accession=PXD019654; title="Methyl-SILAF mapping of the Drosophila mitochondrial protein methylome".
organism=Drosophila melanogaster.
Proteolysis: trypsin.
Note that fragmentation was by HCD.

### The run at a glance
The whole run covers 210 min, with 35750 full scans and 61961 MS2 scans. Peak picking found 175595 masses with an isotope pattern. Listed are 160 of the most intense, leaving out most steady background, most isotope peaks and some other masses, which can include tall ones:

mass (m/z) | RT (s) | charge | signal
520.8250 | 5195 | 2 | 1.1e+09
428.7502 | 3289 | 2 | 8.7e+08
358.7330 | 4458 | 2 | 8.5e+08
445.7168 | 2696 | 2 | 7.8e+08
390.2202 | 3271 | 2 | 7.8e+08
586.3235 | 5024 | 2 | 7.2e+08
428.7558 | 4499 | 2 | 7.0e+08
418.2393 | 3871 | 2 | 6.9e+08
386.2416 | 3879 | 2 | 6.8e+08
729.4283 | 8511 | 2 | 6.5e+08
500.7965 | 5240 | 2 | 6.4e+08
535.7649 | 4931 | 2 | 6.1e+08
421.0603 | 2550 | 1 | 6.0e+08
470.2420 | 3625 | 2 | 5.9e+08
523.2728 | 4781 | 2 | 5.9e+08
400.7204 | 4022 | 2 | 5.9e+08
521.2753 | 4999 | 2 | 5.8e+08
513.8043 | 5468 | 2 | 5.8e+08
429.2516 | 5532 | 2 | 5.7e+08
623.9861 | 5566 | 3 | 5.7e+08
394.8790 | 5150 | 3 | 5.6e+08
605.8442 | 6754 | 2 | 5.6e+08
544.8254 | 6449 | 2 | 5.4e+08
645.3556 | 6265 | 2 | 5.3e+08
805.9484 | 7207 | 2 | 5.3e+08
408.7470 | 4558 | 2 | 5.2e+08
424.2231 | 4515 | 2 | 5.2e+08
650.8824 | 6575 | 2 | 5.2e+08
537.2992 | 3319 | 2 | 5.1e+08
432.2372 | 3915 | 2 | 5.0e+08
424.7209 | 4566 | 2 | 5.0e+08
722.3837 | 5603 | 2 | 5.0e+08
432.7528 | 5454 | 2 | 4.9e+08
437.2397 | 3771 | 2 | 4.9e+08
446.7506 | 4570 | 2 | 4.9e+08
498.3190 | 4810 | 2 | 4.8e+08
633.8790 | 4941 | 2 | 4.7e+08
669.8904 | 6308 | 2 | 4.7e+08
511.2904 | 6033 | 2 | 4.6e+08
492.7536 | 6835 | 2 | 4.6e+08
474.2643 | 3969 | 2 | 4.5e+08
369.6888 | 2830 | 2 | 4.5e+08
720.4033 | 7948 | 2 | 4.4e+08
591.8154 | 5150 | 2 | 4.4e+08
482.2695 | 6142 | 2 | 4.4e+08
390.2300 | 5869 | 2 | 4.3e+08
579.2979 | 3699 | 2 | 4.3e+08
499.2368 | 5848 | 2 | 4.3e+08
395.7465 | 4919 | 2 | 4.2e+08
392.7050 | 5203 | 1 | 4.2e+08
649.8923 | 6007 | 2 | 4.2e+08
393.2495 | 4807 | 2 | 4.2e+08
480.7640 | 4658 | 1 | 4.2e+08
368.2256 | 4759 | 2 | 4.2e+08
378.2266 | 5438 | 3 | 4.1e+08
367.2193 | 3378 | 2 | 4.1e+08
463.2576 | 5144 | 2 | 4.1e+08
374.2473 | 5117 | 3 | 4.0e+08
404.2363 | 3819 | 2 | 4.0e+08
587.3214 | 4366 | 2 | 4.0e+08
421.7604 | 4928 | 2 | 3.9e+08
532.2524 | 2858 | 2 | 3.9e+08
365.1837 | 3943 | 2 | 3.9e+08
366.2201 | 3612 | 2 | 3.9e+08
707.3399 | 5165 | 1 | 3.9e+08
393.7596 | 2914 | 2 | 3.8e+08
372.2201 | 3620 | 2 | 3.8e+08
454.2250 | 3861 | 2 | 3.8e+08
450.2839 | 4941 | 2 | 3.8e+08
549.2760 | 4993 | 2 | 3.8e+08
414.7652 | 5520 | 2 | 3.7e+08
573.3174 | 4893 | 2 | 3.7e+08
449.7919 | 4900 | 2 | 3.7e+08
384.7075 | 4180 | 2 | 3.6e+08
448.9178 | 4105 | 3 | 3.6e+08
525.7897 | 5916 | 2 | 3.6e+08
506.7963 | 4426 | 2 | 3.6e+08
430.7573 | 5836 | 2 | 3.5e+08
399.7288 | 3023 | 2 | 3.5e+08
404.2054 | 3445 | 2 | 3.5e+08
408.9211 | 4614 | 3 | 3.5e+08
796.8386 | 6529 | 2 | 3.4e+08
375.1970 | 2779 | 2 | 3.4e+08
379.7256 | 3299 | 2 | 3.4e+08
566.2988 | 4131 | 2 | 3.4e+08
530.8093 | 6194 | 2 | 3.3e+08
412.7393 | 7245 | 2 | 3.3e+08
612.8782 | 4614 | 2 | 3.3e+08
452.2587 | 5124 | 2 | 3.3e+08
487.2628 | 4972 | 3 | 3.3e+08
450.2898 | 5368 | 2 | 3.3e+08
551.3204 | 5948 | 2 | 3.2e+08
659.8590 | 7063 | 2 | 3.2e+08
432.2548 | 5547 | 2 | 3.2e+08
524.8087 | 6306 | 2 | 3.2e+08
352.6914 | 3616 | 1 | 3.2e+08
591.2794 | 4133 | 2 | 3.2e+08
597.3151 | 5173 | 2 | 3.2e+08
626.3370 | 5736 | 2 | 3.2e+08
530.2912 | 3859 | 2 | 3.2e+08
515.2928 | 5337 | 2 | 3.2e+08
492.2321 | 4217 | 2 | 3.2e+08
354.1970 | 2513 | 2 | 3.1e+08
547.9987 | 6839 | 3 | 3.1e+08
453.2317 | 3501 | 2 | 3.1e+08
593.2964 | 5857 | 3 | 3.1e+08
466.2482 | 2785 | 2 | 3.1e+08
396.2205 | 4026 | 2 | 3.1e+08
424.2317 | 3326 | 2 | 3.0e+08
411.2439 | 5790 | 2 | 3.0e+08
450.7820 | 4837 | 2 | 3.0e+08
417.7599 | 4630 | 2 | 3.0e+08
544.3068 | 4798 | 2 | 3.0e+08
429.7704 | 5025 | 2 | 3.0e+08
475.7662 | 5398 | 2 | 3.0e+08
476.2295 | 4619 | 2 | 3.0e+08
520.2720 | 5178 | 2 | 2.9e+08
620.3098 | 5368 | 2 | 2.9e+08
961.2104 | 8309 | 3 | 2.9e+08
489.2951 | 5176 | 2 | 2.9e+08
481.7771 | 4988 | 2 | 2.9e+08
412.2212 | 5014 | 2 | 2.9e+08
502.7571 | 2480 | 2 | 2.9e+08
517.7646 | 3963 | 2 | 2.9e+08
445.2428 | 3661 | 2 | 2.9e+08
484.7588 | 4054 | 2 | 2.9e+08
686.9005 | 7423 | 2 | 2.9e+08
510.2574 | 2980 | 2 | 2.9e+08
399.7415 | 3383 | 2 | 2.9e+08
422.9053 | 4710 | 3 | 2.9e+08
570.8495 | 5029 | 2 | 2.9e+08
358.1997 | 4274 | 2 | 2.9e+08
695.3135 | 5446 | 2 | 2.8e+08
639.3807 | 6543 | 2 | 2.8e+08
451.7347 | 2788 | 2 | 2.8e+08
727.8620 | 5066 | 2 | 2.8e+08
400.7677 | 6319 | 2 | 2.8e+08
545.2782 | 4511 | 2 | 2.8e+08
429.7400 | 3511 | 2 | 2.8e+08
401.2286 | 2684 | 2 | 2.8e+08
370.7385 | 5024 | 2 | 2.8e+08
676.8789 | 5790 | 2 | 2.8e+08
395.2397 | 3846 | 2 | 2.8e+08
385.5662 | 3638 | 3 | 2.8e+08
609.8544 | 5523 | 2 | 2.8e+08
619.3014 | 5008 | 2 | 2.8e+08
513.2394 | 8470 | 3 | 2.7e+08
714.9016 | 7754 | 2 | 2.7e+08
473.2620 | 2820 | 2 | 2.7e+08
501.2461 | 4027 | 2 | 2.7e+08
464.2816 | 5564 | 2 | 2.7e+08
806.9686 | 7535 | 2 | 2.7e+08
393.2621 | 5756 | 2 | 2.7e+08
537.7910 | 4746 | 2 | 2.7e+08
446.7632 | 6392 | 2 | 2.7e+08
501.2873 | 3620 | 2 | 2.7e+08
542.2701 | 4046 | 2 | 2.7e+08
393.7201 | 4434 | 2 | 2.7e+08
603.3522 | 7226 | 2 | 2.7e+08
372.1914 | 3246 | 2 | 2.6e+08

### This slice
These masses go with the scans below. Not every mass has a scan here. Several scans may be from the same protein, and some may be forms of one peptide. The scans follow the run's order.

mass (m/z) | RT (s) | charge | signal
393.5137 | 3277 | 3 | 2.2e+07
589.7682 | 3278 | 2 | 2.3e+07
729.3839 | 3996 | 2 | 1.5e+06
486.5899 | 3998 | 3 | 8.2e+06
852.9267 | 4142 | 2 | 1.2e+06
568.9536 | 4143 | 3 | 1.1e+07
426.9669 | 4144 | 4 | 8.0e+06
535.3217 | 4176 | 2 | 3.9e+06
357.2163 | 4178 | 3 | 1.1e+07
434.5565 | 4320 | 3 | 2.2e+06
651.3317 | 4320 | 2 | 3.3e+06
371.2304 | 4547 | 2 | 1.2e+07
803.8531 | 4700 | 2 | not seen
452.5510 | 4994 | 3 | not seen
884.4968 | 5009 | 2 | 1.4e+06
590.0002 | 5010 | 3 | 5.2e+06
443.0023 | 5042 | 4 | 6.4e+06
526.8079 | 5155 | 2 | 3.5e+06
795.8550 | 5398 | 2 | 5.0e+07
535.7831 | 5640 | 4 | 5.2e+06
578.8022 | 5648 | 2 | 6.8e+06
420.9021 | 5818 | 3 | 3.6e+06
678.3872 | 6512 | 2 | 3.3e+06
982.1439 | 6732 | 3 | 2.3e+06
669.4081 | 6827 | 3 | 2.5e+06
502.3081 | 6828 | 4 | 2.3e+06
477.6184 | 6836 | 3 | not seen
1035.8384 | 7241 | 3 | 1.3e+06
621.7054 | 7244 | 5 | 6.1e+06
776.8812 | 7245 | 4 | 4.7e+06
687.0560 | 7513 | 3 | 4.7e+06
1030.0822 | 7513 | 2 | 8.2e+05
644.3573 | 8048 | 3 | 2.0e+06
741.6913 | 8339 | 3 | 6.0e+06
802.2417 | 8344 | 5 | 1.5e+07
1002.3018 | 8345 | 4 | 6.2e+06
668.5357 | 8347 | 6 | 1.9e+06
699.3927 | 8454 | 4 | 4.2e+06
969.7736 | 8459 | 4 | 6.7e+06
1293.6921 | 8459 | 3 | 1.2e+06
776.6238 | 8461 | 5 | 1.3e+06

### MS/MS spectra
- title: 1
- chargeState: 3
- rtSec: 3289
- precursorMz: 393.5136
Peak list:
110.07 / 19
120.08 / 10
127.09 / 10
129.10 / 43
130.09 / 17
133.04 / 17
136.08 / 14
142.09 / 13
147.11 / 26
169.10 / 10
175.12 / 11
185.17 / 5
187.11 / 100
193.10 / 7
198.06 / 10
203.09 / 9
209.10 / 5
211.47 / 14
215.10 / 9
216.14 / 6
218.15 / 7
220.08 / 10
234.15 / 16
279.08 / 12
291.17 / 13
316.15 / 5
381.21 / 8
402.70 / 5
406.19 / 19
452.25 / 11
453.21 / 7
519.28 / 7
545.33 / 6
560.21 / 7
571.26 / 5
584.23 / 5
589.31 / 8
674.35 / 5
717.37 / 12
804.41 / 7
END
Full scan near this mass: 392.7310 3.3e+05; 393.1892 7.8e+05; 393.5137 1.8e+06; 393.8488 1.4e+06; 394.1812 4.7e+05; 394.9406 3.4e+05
Best hit: DVC(cam)SGAHAFSK
ID confidence: 99%
Peaks accounted for:
y1 +K 147.11
y2 +S 234.15
y3 +F 381.21
y4 +A 452.25
y5 +H 589.31
y7 +GA 717.37
y8 +S 804.41
y8++ 402.70
b2 +DV 215.10
y1-H2O 129.10
y1-NH3 130.09
y2-H2O 216.14
a2 187.11
internal AH 209.10
immonium H 110.07
immonium F 120.08
immonium C(cam) 133.04

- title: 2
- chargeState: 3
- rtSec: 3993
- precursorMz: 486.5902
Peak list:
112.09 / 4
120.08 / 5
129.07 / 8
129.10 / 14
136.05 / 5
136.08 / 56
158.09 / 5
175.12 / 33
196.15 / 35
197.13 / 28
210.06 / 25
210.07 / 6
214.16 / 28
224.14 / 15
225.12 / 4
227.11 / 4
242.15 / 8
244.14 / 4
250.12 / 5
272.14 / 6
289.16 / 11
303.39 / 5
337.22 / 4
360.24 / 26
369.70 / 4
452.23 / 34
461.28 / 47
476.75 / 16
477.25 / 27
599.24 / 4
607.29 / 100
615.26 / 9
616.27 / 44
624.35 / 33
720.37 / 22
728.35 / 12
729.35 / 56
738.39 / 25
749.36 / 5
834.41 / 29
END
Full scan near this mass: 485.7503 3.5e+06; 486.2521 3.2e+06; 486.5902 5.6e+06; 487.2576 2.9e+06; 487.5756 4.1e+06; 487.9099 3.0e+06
Best hit: SRFTDINYTGKR
ID confidence: 99%
Peaks accounted for:
y1 +R 175.12
y3 +GK 360.24
y4 +T 461.28
y5 +Y 624.35
y6 +N 738.39
y6++ 369.70
b2 +SR 244.14
b5 +FTD 607.29
b6 +I 720.37
b7 +N 834.41
y1-NH3 158.09
b2-NH3 227.11
immonium R-NH3 112.09
immonium F 120.08
immonium Y 136.08

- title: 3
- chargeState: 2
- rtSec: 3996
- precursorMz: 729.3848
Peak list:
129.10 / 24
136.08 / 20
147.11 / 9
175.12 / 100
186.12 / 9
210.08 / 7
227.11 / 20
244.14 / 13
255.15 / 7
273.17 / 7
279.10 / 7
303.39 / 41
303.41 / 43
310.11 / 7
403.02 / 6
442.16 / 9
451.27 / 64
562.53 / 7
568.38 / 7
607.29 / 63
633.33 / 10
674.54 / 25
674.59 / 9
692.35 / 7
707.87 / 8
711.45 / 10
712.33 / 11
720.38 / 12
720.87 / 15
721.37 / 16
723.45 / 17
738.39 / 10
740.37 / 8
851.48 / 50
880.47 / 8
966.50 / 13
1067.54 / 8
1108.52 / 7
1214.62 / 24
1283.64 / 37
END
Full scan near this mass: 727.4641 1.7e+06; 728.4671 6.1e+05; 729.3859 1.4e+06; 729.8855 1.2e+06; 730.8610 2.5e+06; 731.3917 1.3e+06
The same neutral mass as scan 2, in a different charge state and at about the same time. Recurring here: scan 2's b2, b5, b6, y1 and y6.
Best hit: SRFTDINYTGKR
ID confidence: 99%
Peaks accounted for:
y1 +R 175.12
y6 738.39
y7 +I 851.48
y8 +D 966.50
y9 +T 1067.54
y10 +F 1214.62
b2 +SR 244.14
b5 +FTD 607.29
b6 +I 720.38
b11 1283.64
y6-NH3 721.37
b2-NH3 227.11
b11-H2O++ 633.33
prec-NH3++ 720.87
internal GK 186.12
immonium Y 136.08

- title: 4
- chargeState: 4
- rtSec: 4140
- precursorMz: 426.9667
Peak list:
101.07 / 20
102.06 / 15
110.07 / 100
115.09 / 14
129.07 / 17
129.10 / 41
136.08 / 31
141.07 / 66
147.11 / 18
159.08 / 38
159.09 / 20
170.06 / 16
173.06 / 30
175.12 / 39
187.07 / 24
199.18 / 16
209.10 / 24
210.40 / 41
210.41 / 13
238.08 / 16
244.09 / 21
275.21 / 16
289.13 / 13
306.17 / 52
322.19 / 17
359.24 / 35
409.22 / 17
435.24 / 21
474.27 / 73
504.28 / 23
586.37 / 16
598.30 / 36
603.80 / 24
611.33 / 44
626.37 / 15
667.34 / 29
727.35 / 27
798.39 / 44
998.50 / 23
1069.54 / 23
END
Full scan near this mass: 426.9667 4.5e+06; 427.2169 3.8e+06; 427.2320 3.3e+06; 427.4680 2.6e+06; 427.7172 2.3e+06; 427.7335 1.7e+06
Best hit: ADGAAIHATVAEYC(cam)KK
ID confidence: 99%
Peaks accounted for:
y1 +K 147.11
y2 +K 275.21
y3 +C(cam) 435.24
y4 +Y 598.30
y5 +E 727.35
y6 +A 798.39
y8 +TV 998.50
y9 +A 1069.54
y10++ +H 603.80
b2 +AD 187.07
b3 +G 244.09
y1-H2O 129.10
a2 159.08
internal AIH 322.19
internal HATV 409.22
immonium E 102.06
immonium H 110.07
immonium Y 136.08

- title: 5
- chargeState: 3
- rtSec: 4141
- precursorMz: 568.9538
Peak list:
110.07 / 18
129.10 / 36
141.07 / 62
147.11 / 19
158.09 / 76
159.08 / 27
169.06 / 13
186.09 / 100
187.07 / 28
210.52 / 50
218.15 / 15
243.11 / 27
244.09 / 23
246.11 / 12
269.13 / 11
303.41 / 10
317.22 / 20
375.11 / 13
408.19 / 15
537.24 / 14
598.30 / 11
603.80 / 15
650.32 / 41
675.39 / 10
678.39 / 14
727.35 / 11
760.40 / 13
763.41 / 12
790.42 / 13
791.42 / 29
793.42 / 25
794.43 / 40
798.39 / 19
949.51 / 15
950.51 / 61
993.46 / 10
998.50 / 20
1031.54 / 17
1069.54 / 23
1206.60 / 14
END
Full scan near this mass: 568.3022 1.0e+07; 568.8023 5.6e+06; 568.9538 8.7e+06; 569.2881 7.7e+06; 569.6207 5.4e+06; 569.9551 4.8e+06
Same neutral mass as scan 4, in a different charge state and at about the same time. The peaks in common include that scan's b3, y1, y4, y5, y6, y8, y9 and y10++.
Best hit: ADGAAIHATVAEYC(cam)KK
ID confidence: 99%
Peaks accounted for:
y1 +K 147.11
y4 +YC(cam)K 598.30
y5 +E 727.35
y6 +A 798.39
y8 +TV 998.50
y9 +A 1069.54
y10 +H 1206.60
y10++ 603.80
b2 +AD 187.07
b3 +G 244.09
y1-H2O 129.10
b2-H2O 169.06
a2 159.08
immonium H 110.07

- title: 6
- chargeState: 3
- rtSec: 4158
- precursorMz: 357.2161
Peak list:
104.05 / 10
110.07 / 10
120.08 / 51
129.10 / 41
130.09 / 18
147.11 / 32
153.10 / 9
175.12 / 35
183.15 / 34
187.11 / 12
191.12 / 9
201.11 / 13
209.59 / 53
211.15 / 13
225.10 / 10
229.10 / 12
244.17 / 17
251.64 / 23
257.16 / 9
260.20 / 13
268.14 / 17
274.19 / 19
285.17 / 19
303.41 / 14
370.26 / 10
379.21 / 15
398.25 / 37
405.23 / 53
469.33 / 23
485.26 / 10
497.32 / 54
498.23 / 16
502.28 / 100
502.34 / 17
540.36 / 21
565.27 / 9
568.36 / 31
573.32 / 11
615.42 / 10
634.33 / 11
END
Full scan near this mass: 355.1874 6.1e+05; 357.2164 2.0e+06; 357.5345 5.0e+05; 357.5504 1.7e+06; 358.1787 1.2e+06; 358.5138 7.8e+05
Best hit: QRLVAPMVR
ID confidence: 99%
Peaks accounted for:
y1 +R 175.12
y2 +V 274.19
y3 +M 405.23
y4 +P 502.28
y4++ 251.64
y5 +A 573.32
b2 +QR 285.17
b3 +L 398.25
b4 +V 497.32
b5 +A 568.36
y2-NH3 257.16
y4-NH3 485.26
b2-NH3 268.14
b3-NH3++ 191.12
a3 370.26
a4 469.33
a5 540.36
internal PM-CO 201.11
internal PM 229.10
immonium M 104.05

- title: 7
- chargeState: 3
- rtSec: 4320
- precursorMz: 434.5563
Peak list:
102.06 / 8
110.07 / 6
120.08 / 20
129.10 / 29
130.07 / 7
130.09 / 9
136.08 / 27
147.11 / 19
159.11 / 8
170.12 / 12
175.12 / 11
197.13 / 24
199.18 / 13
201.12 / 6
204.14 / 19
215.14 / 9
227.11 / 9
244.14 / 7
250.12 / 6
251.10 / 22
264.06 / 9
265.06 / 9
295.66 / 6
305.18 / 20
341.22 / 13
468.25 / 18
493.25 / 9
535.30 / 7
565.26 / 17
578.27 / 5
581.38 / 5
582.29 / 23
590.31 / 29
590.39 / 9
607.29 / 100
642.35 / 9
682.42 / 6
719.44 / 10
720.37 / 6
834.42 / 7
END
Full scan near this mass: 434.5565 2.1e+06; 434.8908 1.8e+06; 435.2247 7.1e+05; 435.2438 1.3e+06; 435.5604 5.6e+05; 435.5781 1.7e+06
Relative to scan 2, this peptide measures about 156.10 Da lighter. Recurring here: that scan's b2, b5, b6 and b7. Shifted by that mass: that scan's y3 to 204.14 (y2 here), y4 to 305.18 (y3 here), y5 to 468.25 (y4 here), y6 to 582.29 (y5 here).
Best hit: SRFTDINYTGK
ID confidence: 99%
Peaks accounted for:
y1 +K 147.11
y2 +G 204.14
y3 +T 305.18
y4 +Y 468.25
y5 +N 582.29
b2 +SR 244.14
b5 +FTD 607.29
b6 +I 720.37
b7 +N 834.42
b10++ +YTG 578.27
y1-H2O 129.10
y1-NH3 130.09
y5-NH3 565.26
b2-NH3 227.11
immonium F 120.08
immonium Y 136.08

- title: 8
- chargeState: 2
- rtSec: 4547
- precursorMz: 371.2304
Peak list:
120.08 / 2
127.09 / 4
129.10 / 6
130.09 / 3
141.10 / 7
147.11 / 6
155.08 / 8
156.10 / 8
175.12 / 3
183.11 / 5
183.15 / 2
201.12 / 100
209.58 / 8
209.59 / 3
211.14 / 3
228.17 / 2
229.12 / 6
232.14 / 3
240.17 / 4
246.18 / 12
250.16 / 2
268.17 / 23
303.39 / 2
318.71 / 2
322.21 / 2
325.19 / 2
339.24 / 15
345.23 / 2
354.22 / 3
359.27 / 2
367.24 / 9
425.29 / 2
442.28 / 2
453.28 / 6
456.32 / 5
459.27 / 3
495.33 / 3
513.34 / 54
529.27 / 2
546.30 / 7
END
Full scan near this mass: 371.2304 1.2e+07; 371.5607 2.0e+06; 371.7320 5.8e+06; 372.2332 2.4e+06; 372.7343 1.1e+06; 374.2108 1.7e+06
Best hit: DIGPLVK
ID confidence: 99%
Peaks accounted for:
y1 +K 147.11
y2 +V 246.18
y3 +L 359.27
y4 +P 456.32
y5 +G 513.34
b2 +DI 229.12
y1-H2O 129.10
y1-NH3 130.09
y2-H2O 228.17
a2 201.12
internal GP-CO 127.09
internal GP 155.08
internal PL-CO 183.15
internal PL 211.14
internal IGP 268.17
internal GPLV 367.24

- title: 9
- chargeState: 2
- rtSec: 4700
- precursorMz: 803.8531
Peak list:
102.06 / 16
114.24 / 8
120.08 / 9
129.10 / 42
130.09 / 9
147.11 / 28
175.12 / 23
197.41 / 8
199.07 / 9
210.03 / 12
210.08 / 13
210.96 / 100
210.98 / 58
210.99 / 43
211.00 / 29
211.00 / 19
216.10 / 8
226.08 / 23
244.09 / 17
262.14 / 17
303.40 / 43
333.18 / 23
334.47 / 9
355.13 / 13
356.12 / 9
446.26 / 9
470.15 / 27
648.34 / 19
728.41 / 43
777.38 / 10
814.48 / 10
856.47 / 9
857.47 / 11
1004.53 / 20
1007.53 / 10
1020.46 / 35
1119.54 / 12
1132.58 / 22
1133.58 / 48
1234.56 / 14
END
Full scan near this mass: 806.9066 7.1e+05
Best hit: ENEDVNEEW(ox)LADK
ID confidence: 90%
Peaks accounted for:
y1 +K 147.11
y2 +D 262.14
y3 +A 333.18
y4 +L 446.26
y5 +W(ox) 648.34
y6 +E 777.38
y8 +NE 1020.46
y9 +V 1119.54
y10 +D 1234.56
b2 +EN 244.09
y1-H2O 129.10
y1-NH3 130.09
b2-H2O 226.08
b3-H2O 355.13
b4-H2O 470.15
a1 102.06
a2 216.10

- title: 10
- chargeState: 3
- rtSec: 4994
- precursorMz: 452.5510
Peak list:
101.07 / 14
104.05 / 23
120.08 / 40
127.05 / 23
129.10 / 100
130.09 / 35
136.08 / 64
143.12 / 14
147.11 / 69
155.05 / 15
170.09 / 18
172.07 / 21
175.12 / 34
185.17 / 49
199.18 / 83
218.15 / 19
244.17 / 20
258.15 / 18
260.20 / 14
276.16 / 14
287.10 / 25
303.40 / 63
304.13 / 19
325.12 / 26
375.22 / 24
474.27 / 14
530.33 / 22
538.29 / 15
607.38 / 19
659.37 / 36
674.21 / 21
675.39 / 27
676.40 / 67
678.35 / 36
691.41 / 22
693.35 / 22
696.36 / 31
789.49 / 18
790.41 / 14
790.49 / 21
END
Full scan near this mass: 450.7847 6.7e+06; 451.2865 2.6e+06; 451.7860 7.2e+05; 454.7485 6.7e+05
Best hit: GNDMQIGTYVEK with an M+1 precursor
ID confidence: 99%
Peaks accounted for:
y1 +K 147.11
y2 +E 276.16
y3 +V 375.22
y4 +Y 538.29
y6 +GT 696.36
b2 +GN 172.07
b3 +D 287.10
y1-H2O 129.10
y1-NH3 130.09
y2-H2O 258.15
y6-H2O 678.35
b2-NH3 155.05
immonium Q 101.07
immonium M 104.05
immonium Y 136.08

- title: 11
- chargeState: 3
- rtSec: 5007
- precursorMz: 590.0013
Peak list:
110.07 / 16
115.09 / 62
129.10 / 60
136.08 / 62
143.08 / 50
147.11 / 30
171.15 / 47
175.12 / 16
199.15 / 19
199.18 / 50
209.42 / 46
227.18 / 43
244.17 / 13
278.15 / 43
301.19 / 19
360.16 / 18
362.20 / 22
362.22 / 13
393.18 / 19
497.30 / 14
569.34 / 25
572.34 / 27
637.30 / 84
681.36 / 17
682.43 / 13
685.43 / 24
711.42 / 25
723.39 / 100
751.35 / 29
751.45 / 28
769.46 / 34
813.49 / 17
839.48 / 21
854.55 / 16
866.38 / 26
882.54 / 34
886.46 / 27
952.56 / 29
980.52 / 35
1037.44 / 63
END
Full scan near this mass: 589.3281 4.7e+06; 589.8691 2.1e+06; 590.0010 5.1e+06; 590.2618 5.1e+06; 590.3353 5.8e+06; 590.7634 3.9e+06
Best hit: KAYVHNELQIASIGPK
ID confidence: 90%
Peaks accounted for:
y1 +K 147.11
y2 +P 244.17
y3 +G 301.19
y6 +ASI 572.34
y7 +I 685.43
y8 +Q 813.49
y1-H2O 129.10
immonium H 110.07
immonium Y 136.08
Probably mixed in: RVEAILSIYPEGHKR, 3+, precursor 590.00. Ions: y1 175.12, y4 497.30, b5 569.34, b6 682.43, y6 723.39, b7 769.46, b8 882.54, y7 886.46

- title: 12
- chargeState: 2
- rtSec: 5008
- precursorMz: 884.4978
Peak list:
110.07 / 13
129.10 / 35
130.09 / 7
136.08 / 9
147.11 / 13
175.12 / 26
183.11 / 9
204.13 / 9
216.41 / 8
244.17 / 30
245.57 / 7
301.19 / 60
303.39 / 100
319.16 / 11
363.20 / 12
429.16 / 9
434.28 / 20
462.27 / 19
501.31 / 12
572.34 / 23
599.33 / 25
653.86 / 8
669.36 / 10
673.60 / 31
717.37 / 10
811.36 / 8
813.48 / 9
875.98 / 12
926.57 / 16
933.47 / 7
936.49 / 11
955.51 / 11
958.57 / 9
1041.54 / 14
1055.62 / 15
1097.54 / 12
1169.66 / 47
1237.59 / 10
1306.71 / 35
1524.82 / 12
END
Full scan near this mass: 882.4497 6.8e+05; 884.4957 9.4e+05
Same neutral mass as scan 11, in a different charge state and at about the same time. Recurring here: scan 11's y1, y2, y3, y6 and y8.
Best hit: KAYVHNELQIASIGPK
ID confidence: 99%
Peaks accounted for:
y1 +K 147.11
y2 +P 244.17
y3 +G 301.19
y5 +SI 501.31
y6 +A 572.34
y8 +QI 813.48
y9 +L 926.57
y10 +E 1055.62
y11 +N 1169.66
y12 +H 1306.71
y12++ 653.86
b3 +KAY 363.20
b4 +V 462.27
b5 +H 599.33
b8 +NEL 955.51
b14 1524.82
y1-H2O 129.10
y1-NH3 130.09
b2-NH3 183.11
b12-NH3++ 669.36
a4 434.28
prec-NH3++ 875.98
immonium H 110.07
immonium Y 136.08

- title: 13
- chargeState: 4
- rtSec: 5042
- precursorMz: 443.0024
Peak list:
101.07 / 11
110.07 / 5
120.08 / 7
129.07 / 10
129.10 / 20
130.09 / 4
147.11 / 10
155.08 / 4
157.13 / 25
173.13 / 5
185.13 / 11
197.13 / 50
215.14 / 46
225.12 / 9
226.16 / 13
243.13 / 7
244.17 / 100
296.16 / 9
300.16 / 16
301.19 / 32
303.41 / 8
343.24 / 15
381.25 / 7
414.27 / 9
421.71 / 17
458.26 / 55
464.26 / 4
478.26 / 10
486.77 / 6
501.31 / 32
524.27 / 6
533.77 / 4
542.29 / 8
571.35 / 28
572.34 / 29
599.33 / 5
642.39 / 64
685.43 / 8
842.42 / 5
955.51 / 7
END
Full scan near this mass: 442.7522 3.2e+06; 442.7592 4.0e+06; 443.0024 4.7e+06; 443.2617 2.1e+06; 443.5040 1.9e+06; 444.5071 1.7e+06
Best hit: KAYVHNELQIASIGPK with an M+1 precursor
ID confidence: 99%
Peaks accounted for:
y1 +K 147.11
y2 +P 244.17
y3 +G 301.19
y4 +I 414.27
y5 +S 501.31
y6 +A 572.34
y7 +I 685.43
b5 599.33
b7 +NE 842.42
b7++ 421.71
b8 +L 955.51
b8++ 478.26
b9++ +Q 542.29
y1-H2O 129.10
y1-NH3 130.09
y2-H2O 226.16
b9-NH3++ 533.77
immonium Q 101.07
immonium H 110.07

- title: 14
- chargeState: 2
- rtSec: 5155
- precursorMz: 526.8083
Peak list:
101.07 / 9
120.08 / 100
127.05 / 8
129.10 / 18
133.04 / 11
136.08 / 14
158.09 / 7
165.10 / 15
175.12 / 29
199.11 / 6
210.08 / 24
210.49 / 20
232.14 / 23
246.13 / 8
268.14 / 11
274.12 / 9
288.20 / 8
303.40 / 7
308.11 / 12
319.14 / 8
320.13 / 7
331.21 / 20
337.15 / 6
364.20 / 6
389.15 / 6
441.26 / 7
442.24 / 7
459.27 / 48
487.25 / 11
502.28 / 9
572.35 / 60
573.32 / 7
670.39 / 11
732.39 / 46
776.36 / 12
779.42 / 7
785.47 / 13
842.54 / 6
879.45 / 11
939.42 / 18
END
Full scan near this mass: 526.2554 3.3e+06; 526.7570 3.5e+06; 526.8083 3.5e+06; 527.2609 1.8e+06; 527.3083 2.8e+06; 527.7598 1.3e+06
Against scan 6, this peptide measures about 17.02 Da lighter. Recurring here: that scan's y1, y4 and y5. Moved by the same mass: that scan's b2 to 268.14.
Best hit: (pyro)-QRLVAPMVR
ID confidence: 99%
Peaks accounted for:
y1 +R 175.12
y4 +PMV 502.28
y5 +A 573.32
y7 +LV 785.47
b2 +(pyro)-QR 268.14
b7 779.42
y1-NH3 158.09
b3-NH3 364.20
b4-NH3++ 232.14
immonium Q 101.07
Probably mixed in: GDFC(cam)IQVGR, 2+, precursor 526.26. Ions: b3 320.13, y3 331.21, y4 459.27, y5 572.35, y6 732.39, y7 879.45

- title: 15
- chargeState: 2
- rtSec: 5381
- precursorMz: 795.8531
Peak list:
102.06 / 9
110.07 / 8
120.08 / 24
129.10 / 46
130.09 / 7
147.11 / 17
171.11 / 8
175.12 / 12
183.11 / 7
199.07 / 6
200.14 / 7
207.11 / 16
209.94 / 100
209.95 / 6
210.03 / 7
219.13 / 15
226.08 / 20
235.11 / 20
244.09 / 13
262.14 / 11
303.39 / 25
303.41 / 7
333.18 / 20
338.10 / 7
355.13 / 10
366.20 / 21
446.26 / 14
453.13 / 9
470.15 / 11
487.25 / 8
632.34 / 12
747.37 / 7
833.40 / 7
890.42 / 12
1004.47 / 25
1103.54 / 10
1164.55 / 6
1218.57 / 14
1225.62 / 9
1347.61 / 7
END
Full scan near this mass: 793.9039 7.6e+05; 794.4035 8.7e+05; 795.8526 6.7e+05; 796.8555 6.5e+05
Compared with scan 9, this peptide measures about 16.00 Da lighter. Recurring here: scan 9's b2, y1, y2, y3 and y4. Moved by the same mass: scan 9's y5 to 632.34, y8 to 1004.47, y9 to 1103.54, y10 to 1218.57.
Best hit: ENEDVNEEWLADK
ID confidence: 99%
Peaks accounted for:
y1 +K 147.11
y2 +D 262.14
y3 +A 333.18
y4 +L 446.26
y5 +W 632.34
y8 +NEE 1004.47
y9 +V 1103.54
y10 +D 1218.57
y11 +E 1347.61
b2 +EN 244.09
y1-H2O 129.10
y1-NH3 130.09
b2-H2O 226.08
b3-H2O 355.13
b4-H2O 470.15
a1 102.06

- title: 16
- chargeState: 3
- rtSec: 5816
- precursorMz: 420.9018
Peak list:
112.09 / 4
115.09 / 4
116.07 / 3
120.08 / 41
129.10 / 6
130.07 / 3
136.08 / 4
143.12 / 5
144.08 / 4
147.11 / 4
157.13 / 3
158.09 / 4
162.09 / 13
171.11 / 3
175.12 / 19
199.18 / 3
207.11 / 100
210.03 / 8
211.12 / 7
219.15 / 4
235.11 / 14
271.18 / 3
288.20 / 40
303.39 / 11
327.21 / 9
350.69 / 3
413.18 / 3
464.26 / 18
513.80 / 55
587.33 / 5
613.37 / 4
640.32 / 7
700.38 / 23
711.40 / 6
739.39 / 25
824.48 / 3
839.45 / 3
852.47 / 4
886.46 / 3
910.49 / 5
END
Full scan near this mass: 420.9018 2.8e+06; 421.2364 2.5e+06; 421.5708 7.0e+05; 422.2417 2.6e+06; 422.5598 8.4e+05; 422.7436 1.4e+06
Best hit: SFVARPWEIR
ID confidence: 99%
Peaks accounted for:
y1 +R 175.12
y2 +I 288.20
y5 +PWE 700.38
y5++ 350.69
y7++ +AR 464.26
y8++ +V 513.80
y9++ +F 587.33
b2 +SF 235.11
y1-NH3 158.09
y2-NH3 271.18
y6-NH3 839.45
y7-NH3 910.49
a2 207.11
internal VA-CO 143.12
internal VA 171.11
internal VAR 327.21
internal PWE 413.18
immonium R-NH3 112.09
immonium F 120.08

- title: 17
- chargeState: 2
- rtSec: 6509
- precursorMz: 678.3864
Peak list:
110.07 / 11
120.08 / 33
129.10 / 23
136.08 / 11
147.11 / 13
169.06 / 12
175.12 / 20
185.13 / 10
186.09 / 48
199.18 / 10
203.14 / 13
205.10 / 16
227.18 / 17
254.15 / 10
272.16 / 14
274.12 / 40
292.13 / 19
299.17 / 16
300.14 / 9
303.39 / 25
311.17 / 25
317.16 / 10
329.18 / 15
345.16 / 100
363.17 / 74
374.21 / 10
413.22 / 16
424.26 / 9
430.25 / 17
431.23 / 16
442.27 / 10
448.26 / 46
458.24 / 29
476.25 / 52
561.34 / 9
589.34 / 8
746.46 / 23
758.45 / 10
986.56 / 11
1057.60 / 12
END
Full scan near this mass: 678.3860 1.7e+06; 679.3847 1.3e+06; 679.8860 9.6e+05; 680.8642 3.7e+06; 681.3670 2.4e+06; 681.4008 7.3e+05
Best hit: GQLADLEAQVALK
ID confidence: 85%
Other contenders: another sequence or form 15%
Peaks accounted for:
y1 +K 147.11
y7 758.45
y9 +DL 986.56
y10 +A 1057.60
b2 +GQ 186.09
b3 +L 299.17
y1-H2O 129.10
b2-NH3 169.06

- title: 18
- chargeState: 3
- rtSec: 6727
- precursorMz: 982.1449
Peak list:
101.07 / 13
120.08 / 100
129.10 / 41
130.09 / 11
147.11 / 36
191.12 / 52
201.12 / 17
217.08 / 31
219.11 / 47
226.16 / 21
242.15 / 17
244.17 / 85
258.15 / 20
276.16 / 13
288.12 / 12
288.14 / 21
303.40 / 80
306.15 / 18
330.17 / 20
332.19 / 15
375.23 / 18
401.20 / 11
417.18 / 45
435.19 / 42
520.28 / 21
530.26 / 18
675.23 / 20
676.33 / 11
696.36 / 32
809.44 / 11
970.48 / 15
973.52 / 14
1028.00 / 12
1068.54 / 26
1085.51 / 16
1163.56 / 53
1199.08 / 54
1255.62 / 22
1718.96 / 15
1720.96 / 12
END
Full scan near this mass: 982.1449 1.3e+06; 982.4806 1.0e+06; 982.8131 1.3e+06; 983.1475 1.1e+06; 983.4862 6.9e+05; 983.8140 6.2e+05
Best hit: FASEIAGVDDLGTTGRGNDMQIGTYVEK
ID confidence: 99%
Peaks accounted for:
y1 +K 147.11
y2 +E 276.16
y3 +V 375.23
y6 +GTY 696.36
y7 +I 809.44
y9 +MQ 1068.54
y18++ 970.48
y19++ +D 1028.00
y20++ +D 1085.51
y22++ +GV 1163.56
y23++ +A 1199.08
y24++ +I 1255.62
b2 +FA 219.11
b3 +S 306.15
b4 +E 435.19
b7 +IAG 676.33
y1-H2O 129.10
y1-NH3 130.09
y2-H2O 258.15
y4-H2O 520.28
b3-H2O 288.14
b4-H2O 417.18
b5-H2O 530.26
a2 191.12
internal SE 217.08
internal QI 242.15
internal ASE 288.12
internal SEI 330.17
internal ASEI 401.20
immonium Q 101.07
immonium F 120.08

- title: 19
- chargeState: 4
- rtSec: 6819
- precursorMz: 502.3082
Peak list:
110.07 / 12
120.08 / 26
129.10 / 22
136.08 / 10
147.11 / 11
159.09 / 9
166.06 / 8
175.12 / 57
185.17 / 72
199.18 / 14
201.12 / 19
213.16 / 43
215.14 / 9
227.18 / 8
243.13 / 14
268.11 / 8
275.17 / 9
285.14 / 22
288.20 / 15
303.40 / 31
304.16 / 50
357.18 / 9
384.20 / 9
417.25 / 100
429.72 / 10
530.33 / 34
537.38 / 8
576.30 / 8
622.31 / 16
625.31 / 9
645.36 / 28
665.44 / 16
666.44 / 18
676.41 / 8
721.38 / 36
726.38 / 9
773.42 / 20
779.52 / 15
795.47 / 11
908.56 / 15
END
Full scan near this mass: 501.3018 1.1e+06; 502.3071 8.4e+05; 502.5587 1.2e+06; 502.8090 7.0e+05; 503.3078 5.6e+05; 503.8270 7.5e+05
Best hit: VLEGAKKPAIIIGADLLER
ID confidence: 90%
Peaks accounted for:
y1 +R 175.12
y2 +E 304.16
y3 +L 417.25
y4 +L 530.33
y5 +D 645.36
y7 +GA 773.42
b2 +VL 213.16
b8+++ 275.17
a2 185.17
internal II-CO 199.18
internal LE-CO 215.14
internal II 227.18
internal LE 243.13
internal IGAD 357.18

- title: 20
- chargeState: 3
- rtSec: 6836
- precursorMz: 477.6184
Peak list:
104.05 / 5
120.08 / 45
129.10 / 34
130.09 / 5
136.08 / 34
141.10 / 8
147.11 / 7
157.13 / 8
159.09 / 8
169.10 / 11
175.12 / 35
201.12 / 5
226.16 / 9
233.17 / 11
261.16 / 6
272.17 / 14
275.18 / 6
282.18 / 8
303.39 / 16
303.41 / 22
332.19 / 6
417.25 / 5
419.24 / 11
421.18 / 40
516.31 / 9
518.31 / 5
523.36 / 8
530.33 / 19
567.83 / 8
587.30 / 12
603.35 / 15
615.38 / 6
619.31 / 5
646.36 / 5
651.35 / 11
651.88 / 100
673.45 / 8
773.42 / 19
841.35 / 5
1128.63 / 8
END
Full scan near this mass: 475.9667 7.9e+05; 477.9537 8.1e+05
Relative to scan 19, this peptide measures about 575.37 Da lighter. The peaks in common include that scan's y1, y3 and y4.
Best hit: KPAIIIGADLLER with a sodium ion in place of a proton (+21.982 Da); the site is not settled
ID confidence: 90%
Peaks accounted for:
y1 +R 175.12
y3 +LE 417.25
y4 +L 530.33
y10++ 567.83
y11++ +A 603.35
y12++ +P 651.88
b2 +KP 226.16
b5 +AII 523.36
internal PAI 282.18

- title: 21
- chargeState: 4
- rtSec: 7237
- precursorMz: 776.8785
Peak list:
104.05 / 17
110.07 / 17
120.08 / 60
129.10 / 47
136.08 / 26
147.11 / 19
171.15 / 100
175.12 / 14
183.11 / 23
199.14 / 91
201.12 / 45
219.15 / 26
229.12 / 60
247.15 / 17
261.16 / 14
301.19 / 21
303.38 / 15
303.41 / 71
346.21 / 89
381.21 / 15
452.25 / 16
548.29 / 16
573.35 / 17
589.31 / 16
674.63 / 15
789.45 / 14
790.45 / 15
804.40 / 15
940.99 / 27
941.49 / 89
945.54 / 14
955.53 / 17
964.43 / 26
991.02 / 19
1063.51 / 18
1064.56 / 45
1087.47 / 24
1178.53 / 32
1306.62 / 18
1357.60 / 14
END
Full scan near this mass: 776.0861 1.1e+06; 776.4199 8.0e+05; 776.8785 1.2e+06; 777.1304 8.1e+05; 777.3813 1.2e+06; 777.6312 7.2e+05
Best hit: IDLSYDHENLGADAALVKDVC(cam)SGAHAFSK with an M+1 precursor
ID confidence: 90%
Peaks accounted for:
y1 +K 147.11
y3 +FS 381.21
y4 +A 452.25
y5 +H 589.31
y8 +SGA 804.40
y9 +C(cam) 964.43
y10 +V 1063.51
y11 +D 1178.53
y12 +K 1306.62
b2 +ID 229.12
b9 1087.47
y1-H2O 129.10
a2 201.12
immonium H 110.07
immonium F 120.08
immonium Y 136.08

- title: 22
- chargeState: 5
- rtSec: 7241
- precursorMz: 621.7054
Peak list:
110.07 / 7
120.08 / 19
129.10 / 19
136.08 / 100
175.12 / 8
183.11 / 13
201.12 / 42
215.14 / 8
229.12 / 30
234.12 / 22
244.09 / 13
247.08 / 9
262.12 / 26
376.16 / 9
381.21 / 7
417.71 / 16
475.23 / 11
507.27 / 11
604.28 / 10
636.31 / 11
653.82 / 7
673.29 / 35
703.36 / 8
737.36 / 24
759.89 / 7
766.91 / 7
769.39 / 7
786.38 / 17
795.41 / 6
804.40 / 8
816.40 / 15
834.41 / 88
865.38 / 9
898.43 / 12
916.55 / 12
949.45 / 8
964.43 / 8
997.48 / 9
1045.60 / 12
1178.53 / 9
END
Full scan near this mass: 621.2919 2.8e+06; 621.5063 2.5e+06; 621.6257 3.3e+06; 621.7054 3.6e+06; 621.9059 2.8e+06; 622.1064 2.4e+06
Best hit: IDLSYDHENLGADAALVKDVC(cam)SGAHAFSK with an M+1 precursor
ID confidence: 85%
Other contenders: another sequence or form 15%
Peaks accounted for:
y3 +FSK 381.21
y8 804.40
y9 +C(cam) 964.43
y11 +DV 1178.53
y12++ +K 653.82
y13++ +V 703.36
y14++ +L 759.89
y15++ +A 795.41
y28+++ 997.48
b2 +ID 229.12
y1-H2O 129.10
a2 201.12
internal EN 244.09
immonium H 110.07
immonium F 120.08
immonium Y 136.08

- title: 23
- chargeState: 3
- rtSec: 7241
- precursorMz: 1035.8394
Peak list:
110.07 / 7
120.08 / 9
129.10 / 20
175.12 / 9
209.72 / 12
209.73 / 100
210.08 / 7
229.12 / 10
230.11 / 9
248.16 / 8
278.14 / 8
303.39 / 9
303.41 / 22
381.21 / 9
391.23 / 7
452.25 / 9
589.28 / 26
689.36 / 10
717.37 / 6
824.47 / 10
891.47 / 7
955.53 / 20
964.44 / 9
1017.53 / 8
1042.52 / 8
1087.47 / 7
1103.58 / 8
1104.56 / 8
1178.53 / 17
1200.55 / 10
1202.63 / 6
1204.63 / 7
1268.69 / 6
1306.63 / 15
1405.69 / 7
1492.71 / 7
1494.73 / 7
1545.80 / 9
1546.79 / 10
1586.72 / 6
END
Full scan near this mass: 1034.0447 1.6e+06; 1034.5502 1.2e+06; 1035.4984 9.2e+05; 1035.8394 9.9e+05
Best hit: IDLSYDHENLGADAALVKDVC(cam)SGAHAFSK with an M+2 precursor
ID confidence: 90%
Peaks accounted for:
y3 +FSK 381.21
y4 +A 452.25
y7 +GAH 717.37
y9 +C(cam)S 964.44
y11 +DV 1178.53
y12 +K 1306.63
y13 +V 1405.69
b2 +ID 229.12
b9 1087.47
b10 +L 1200.55
y1-H2O 129.10
immonium H 110.07
immonium F 120.08

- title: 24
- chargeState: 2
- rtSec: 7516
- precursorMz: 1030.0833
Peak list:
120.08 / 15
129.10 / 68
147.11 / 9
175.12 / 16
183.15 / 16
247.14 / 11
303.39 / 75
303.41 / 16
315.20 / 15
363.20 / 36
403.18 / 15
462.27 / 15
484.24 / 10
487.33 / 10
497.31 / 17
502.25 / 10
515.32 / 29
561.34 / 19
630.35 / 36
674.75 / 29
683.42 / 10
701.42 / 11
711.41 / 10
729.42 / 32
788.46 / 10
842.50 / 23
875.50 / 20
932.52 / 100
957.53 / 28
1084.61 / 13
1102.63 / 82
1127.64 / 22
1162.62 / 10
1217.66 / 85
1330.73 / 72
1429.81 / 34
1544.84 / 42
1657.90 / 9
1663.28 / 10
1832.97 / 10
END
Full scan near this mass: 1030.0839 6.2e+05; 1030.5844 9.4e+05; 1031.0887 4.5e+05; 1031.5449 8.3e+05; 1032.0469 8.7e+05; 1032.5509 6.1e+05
Best hit: KVSSIDVLDAVGSNIVVSTR
ID confidence: 99%
Peaks accounted for:
y1 +R 175.12
y3 +ST 363.20
y4 +V 462.27
y5 +V 561.34
y7 +NI 788.46
y8 +S 875.50
y9 +G 932.52
y11 +AV 1102.63
y12 +D 1217.66
y13 +L 1330.73
y14 +V 1429.81
y15 +D 1544.84
b3 +KVS 315.20
b5 +SI 515.32
b6 +D 630.35
b7 +V 729.42
b8 +L 842.50
b9 +D 957.53
b11 +AV 1127.64
y11-H2O 1084.61
b5-H2O 497.31
b7-H2O 711.41
a5 487.33
a7 701.42
internal SSID 403.18

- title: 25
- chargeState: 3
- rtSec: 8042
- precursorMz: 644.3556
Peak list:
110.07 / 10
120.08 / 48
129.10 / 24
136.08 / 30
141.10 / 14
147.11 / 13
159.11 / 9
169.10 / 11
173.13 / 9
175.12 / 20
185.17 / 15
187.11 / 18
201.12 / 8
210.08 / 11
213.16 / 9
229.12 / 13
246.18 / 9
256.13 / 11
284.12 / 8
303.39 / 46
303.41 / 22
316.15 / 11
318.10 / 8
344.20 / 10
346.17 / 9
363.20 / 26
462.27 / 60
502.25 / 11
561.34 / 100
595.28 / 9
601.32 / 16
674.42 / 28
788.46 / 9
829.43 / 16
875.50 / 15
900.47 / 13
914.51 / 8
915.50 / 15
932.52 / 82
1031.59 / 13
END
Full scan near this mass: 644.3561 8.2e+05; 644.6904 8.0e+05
Compared with scan 24, this peptide measures about 128.11 Da lighter. The peaks in common include scan 24's y1, y3, y4, y5, y7, y8 and y9. Shifted by that mass: scan 24's b6 to 502.25 (b5 here), b7 to 601.32 (b6 here), b9 to 829.43 (b8 here).
Best hit: VSSIDVLDAVGSNIVVSTR
ID confidence: 99%
Peaks accounted for:
y1 +R 175.12
y3 +ST 363.20
y4 +V 462.27
y5 +V 561.34
y6 +I 674.42
y7 +N 788.46
y8 +S 875.50
y9 +G 932.52
y10 +V 1031.59
b2 +VS 187.11
b5 +SID 502.25
b6 +V 601.32
b8 +LD 829.43
b9 +A 900.47
y3-NH3 346.17
y9-H2O 914.51
y9-NH3 915.50
b2-H2O 169.10
b3-H2O 256.13
a2 159.11
internal SI-CO 173.13
internal VL-CO 185.17
internal SI 201.12
internal VL 213.16
internal ID 229.12
internal SID 316.15

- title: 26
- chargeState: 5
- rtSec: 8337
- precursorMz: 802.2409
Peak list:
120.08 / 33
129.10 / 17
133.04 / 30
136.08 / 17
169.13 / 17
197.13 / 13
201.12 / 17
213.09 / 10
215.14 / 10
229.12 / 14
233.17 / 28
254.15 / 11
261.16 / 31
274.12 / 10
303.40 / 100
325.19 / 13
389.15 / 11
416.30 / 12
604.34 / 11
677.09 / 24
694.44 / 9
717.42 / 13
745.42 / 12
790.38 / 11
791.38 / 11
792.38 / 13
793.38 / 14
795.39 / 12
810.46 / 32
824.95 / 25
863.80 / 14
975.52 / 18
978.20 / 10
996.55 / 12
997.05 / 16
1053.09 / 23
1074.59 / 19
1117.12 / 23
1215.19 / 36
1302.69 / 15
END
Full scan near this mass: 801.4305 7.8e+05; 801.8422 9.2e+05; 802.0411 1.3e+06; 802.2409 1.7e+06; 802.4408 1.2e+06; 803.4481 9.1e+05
Best hit: LFLTELSGNVIDLC(cam)PVGALTNKPYSFVARPWEIRK with an M+3 precursor
ID confidence: 90%
Peaks accounted for:
y3 +IRK 416.30
y13++ 824.95
y16++ +TNK 996.55
y17++ +L 1053.09
y19++ +GA 1117.12
y21++ +PV 1215.19
y21+++ 810.46
y22+++ +C(cam) 863.80
b2 +LF 261.16
b5 +LTE 604.34
b6 +L 717.42
b9 +SGN 975.52
b10 +V 1074.59
b12 +ID 1302.69
y1-H2O 129.10
a2 233.17
internal PV-CO 169.13
internal PV 197.13
internal LS 201.12
internal LT 215.14
internal ID 229.12
internal PVG 254.15
internal LC(cam) 274.12
internal PVGA 325.19
internal DLC(cam) 389.15
immonium F 120.08
immonium C(cam) 133.04
immonium Y 136.08
y16++ iso1 997.05

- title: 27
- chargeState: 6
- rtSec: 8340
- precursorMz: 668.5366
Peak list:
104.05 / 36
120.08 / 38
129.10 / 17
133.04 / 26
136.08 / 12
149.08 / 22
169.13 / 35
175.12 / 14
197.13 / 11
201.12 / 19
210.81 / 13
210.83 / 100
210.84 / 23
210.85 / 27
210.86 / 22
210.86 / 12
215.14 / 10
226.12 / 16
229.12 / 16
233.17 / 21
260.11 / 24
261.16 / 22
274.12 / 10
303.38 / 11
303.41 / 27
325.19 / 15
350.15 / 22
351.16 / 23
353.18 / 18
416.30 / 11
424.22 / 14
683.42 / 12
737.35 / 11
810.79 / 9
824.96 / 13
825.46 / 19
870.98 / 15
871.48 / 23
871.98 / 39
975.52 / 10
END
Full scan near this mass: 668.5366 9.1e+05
Best hit: LFLTELSGNVIDLC(cam)PVGALTNKPYSFVARPWEIRK with an M+2 precursor
ID confidence: 55%
Other contenders: another sequence or form 45%
Peaks accounted for:
y3 +IRK 416.30
y13++ 824.96
b2 +LF 261.16
b9 975.52
y1-H2O 129.10
a2 233.17
immonium F 120.08
immonium C(cam) 133.04
immonium Y 136.08

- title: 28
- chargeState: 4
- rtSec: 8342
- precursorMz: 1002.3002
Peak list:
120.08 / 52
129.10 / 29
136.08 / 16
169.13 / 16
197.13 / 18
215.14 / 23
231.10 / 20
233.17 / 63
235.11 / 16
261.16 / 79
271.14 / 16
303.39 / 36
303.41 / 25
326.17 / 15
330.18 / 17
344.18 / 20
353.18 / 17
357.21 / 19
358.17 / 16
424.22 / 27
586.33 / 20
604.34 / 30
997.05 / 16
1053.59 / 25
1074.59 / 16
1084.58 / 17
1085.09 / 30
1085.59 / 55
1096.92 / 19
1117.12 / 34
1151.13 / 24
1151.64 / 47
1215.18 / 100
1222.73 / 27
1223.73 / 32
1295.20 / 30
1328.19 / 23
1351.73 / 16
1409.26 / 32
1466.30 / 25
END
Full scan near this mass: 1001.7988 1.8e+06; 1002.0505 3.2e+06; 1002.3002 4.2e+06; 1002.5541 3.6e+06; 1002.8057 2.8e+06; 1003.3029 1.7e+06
Best hit: LFLTELSGNVIDLC(cam)PVGALTNKPYSFVARPWEIRK with an M+2 precursor
ID confidence: 60%
Other contenders: another sequence or form 40%
Peaks accounted for:
y19++ 1117.12
y21++ +PV 1215.18
y22++ +C(cam) 1295.20
y23++ +L 1351.73
y24++ +D 1409.26
b2 +LF 261.16
b5 +LTE 604.34
b10 1074.59
y1-H2O 129.10
b5-H2O 586.33
a2 233.17
internal PV-CO 169.13
internal PV 197.13
internal LT 215.14
internal TE 231.10
internal SF 235.11
internal GNV 271.14
internal SGNV 358.17
immonium F 120.08
immonium Y 136.08

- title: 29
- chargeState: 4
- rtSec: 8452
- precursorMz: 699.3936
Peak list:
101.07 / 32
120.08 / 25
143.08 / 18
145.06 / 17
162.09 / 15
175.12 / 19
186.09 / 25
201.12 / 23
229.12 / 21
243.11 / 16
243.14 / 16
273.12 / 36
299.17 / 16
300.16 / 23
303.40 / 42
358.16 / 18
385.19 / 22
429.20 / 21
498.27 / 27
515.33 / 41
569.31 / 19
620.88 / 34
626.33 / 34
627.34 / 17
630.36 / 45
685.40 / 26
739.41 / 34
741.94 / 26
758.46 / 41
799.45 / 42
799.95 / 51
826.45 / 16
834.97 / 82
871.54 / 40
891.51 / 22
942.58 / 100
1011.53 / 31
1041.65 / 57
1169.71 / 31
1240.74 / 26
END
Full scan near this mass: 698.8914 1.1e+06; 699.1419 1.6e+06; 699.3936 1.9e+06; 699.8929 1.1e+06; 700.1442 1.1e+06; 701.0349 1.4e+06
Best hit: AAGGQIAGISGQLADLEAQVALKDLLNR with an M+2 precursor
ID confidence: 99%
Peaks accounted for:
y1 +R 175.12
y4 +LLN 515.33
y5 +D 630.36
y6 +K 758.46
y7 +L 871.54
y8 +A 942.58
y9 +V 1041.65
y10 +Q 1169.71
y11 +A 1240.74
y11++ 620.88
y12++ +E 685.40
y13++ +L 741.94
y14++ +D 799.45
y15++ +A 834.97
y16++ +L 891.51
b2 +AA 143.08
b5 +GGQ 385.19
b6 +I 498.27
b7 +A 569.31
b8 +G 626.33
b9 +I 739.41
b10 +S 826.45
b12 +GQ 1011.53
internal SG 145.06
internal GQ 186.09
internal IS 201.12
internal DL 229.12
internal GGQ 243.11
internal LE 243.14
internal SGQ 273.12
internal GQI 299.17
internal LAD 300.16
internal DLE 358.16
internal ADLE 429.20
immonium Q 101.07
y14++ iso1 799.95

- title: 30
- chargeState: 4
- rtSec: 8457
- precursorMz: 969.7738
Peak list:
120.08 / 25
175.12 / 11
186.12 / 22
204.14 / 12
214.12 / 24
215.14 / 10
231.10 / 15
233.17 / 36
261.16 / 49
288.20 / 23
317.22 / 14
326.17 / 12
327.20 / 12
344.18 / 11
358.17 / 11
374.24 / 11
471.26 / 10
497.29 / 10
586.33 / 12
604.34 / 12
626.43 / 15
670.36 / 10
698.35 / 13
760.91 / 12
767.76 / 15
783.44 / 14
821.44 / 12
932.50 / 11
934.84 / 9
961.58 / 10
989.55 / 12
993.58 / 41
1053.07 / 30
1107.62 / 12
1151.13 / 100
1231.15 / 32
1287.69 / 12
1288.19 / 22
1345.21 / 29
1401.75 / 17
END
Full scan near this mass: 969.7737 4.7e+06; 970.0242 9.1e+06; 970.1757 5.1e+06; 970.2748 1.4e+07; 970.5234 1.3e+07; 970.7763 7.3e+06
Best hit: LFLTELSGNVIDLC(cam)PVGALTNKPYSFVARPWEIR
ID confidence: 90%
Peaks accounted for:
y1 +R 175.12
y2 +I 288.20
y12++ 760.91
y15++ +TNK 932.50
y18++ +GAL 1053.07
y20++ +PV 1151.13
y20+++ 767.76
y21++ +C(cam) 1231.15
y22++ +L 1287.69
y23++ +D 1345.21
y24++ +I 1401.75
y24+++ 934.84
b2 +LF 261.16
b3 +L 374.24
b5 +TE 604.34
b5-H2O 586.33
a2 233.17
internal NV-CO 186.12
internal NV 214.12
internal LT 215.14
internal TE 231.10
internal NVI 327.20
internal SGNV 358.17
immonium F 120.08
y22++ iso1 1288.19

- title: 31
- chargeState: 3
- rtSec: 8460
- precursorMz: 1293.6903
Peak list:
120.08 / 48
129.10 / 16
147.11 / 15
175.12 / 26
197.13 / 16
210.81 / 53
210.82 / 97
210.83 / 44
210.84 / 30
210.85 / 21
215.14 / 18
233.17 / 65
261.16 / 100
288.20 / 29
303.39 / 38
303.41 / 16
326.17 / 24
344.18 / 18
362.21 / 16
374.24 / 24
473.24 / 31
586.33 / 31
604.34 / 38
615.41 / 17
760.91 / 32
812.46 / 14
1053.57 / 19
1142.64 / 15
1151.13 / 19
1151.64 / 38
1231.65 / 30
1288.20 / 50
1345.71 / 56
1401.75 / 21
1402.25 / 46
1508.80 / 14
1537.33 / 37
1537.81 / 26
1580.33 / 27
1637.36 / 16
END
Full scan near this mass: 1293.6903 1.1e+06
Best hit: LFLTELSGNVIDLC(cam)PVGALTN(deam)KPYSFVARPWEIR with an M+2 precursor
ID confidence: 90%
Peaks accounted for:
y1 +R 175.12
y2 +I 288.20
y12++ 760.91
y18++ 1053.57
y20++ +PV 1151.64
y21++ +C(cam) 1231.65
y22++ +L 1288.20
y23++ +D 1345.71
y24++ +I 1402.25
y26++ +NV 1508.80
y27++ +G 1537.33
y29++ +LS 1637.36
b2 +LF 261.16
b3 +L 374.24
b5 +TE 604.34
y20-H2O++ 1142.64
b5-H2O 586.33
b29-H2O++ 1580.33
a2 233.17
internal PV 197.13
internal LT 215.14
internal LTE-H2O 326.17
internal LTE 344.18
internal FLT 362.21
immonium F 120.08

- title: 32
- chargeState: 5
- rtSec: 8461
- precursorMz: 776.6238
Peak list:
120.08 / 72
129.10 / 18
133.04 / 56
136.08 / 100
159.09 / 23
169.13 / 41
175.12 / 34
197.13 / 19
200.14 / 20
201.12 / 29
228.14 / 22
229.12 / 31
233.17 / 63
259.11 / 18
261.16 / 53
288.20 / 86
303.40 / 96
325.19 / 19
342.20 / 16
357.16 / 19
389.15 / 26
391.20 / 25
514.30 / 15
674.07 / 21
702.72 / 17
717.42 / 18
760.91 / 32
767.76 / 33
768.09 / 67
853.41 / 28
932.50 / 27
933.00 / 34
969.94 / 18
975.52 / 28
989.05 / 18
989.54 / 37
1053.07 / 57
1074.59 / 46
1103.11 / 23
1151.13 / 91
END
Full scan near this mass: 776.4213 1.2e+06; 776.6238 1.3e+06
Best hit: LFLTELSGNVIDLC(cam)PVGALTNKPYSFVARPWEIR with an M+3 precursor
ID confidence: 90%
Peaks accounted for:
y1 +R 175.12
y2 +I 288.20
y12++ 760.91
y15++ +TNK 932.50
y16++ +L 989.05
y18++ +GA 1053.07
y20++ +PV 1151.13
y20+++ 767.76
b2 +LF 261.16
b6 717.42
b9 +SGN 975.52
b10 +V 1074.59
a2 233.17
internal PV-CO 169.13
internal PV 197.13
internal LS 201.12
internal VGA 228.14
internal ID 229.12
internal SGN 259.11
internal PVGA 325.19
internal IDL 342.20
internal C(cam)PV 357.16
internal DLC(cam) 389.15
immonium F 120.08
immonium C(cam) 133.04
immonium Y 136.08
immonium W 159.09
y20+++ iso1 768.09
y15++ iso1 933.00
y16++ iso1 989.54

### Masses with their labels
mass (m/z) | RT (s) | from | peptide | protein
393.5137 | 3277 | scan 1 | DVC(cam)SGAHAFSK | ND-75
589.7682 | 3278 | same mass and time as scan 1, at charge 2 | DVC(cam)SGAHAFSK | ND-75
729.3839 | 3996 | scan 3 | SRFTDINYTGKR | ND-75
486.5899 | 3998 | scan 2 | SRFTDINYTGKR | ND-75
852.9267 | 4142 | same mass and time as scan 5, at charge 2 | ADGAAIHATVAEYC(cam)KK | ND-75
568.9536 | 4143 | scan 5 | ADGAAIHATVAEYC(cam)KK | ND-75
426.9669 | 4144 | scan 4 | ADGAAIHATVAEYC(cam)KK | ND-75
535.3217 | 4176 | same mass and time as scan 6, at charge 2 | QRLVAPMVR | ND-75
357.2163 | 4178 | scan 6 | QRLVAPMVR | ND-75
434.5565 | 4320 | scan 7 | SRFTDINYTGK | ND-75
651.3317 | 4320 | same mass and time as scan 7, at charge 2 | SRFTDINYTGK | ND-75
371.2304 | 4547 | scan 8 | DIGPLVK | ND-75
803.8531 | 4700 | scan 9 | ENEDVNEEW(ox)LADK | ND-75
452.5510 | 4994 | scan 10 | GNDMQIGTYVEK with an M+1 precursor | ND-75
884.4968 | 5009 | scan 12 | KAYVHNELQIASIGPK | ND-75
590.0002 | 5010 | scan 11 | KAYVHNELQIASIGPK | ND-75
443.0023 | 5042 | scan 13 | KAYVHNELQIASIGPK with an M+1 precursor | ND-75
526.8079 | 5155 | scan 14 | (pyro)-QRLVAPMVR | ND-75
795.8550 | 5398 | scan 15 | ENEDVNEEWLADK | ND-75
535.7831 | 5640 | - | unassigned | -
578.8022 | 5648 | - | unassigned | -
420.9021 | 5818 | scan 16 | SFVARPWEIR | ND-75
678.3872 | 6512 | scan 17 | GQLADLEAQVALK | ND-75
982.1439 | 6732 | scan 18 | FASEIAGVDDLGTTGRGNDMQIGTYVEK | ND-75
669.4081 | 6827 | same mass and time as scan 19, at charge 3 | VLEGAKKPAIIIGADLLER | ND-75
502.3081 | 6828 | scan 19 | VLEGAKKPAIIIGADLLER | ND-75
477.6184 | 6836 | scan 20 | KPAIIIGADLLER, carrying a sodium ion in place of a proton (+21.982 Da) at an undetermined site | ND-75
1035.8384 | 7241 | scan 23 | IDLSYDHENLGADAALVKDVC(cam)SGAHAFSK with an M+2 precursor | ND-75
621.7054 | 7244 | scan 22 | IDLSYDHENLGADAALVKDVC(cam)SGAHAFSK with an M+1 precursor | ND-75
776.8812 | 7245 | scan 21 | IDLSYDHENLGADAALVKDVC(cam)SGAHAFSK with an M+1 precursor | ND-75
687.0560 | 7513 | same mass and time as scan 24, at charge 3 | KVSSIDVLDAVGSNIVVSTR | ND-75
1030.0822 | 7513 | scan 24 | KVSSIDVLDAVGSNIVVSTR | ND-75
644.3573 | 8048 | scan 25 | VSSIDVLDAVGSNIVVSTR | ND-75
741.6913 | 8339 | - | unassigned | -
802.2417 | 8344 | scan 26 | LFLTELSGNVIDLC(cam)PVGALTNKPYSFVARPWEIRK with an M+3 precursor | ND-75
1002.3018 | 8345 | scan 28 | LFLTELSGNVIDLC(cam)PVGALTNKPYSFVARPWEIRK with an M+2 precursor (uncertain) | ND-75, if the peptide is right
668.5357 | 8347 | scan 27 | LFLTELSGNVIDLC(cam)PVGALTNKPYSFVARPWEIRK with an M+2 precursor (uncertain) | ND-75, if the peptide is right
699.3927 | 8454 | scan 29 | AAGGQIAGISGQLADLEAQVALKDLLNR with an M+2 precursor | ND-75
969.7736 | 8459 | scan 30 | LFLTELSGNVIDLC(cam)PVGALTNKPYSFVARPWEIR | ND-75
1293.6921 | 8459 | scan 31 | LFLTELSGNVIDLC(cam)PVGALTN(deam)KPYSFVARPWEIR with an M+2 precursor | ND-75
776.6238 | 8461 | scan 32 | LFLTELSGNVIDLC(cam)PVGALTNKPYSFVARPWEIR with an M+3 precursor | ND-75

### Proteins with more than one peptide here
- Scans 1, 2, 3, 4, 5, 6, 7, 8, 9, 10, 11, 12, 13, 14, 15, 16, 17, 18, 19, 20, 21, 22, 23, 24, 25, 26, 29, 30, 31 and 32: 20 peptides of NADH-ubiquinone oxidoreductase 75 kDa subunit, mitochondrial (ND-75, Q94511). These scans cover residues 161-172, 178-184, 199-280, 291-303, 314-322, 346-373 and 431-510 of its 731 residues. Scans 27 and 28 may belong here too.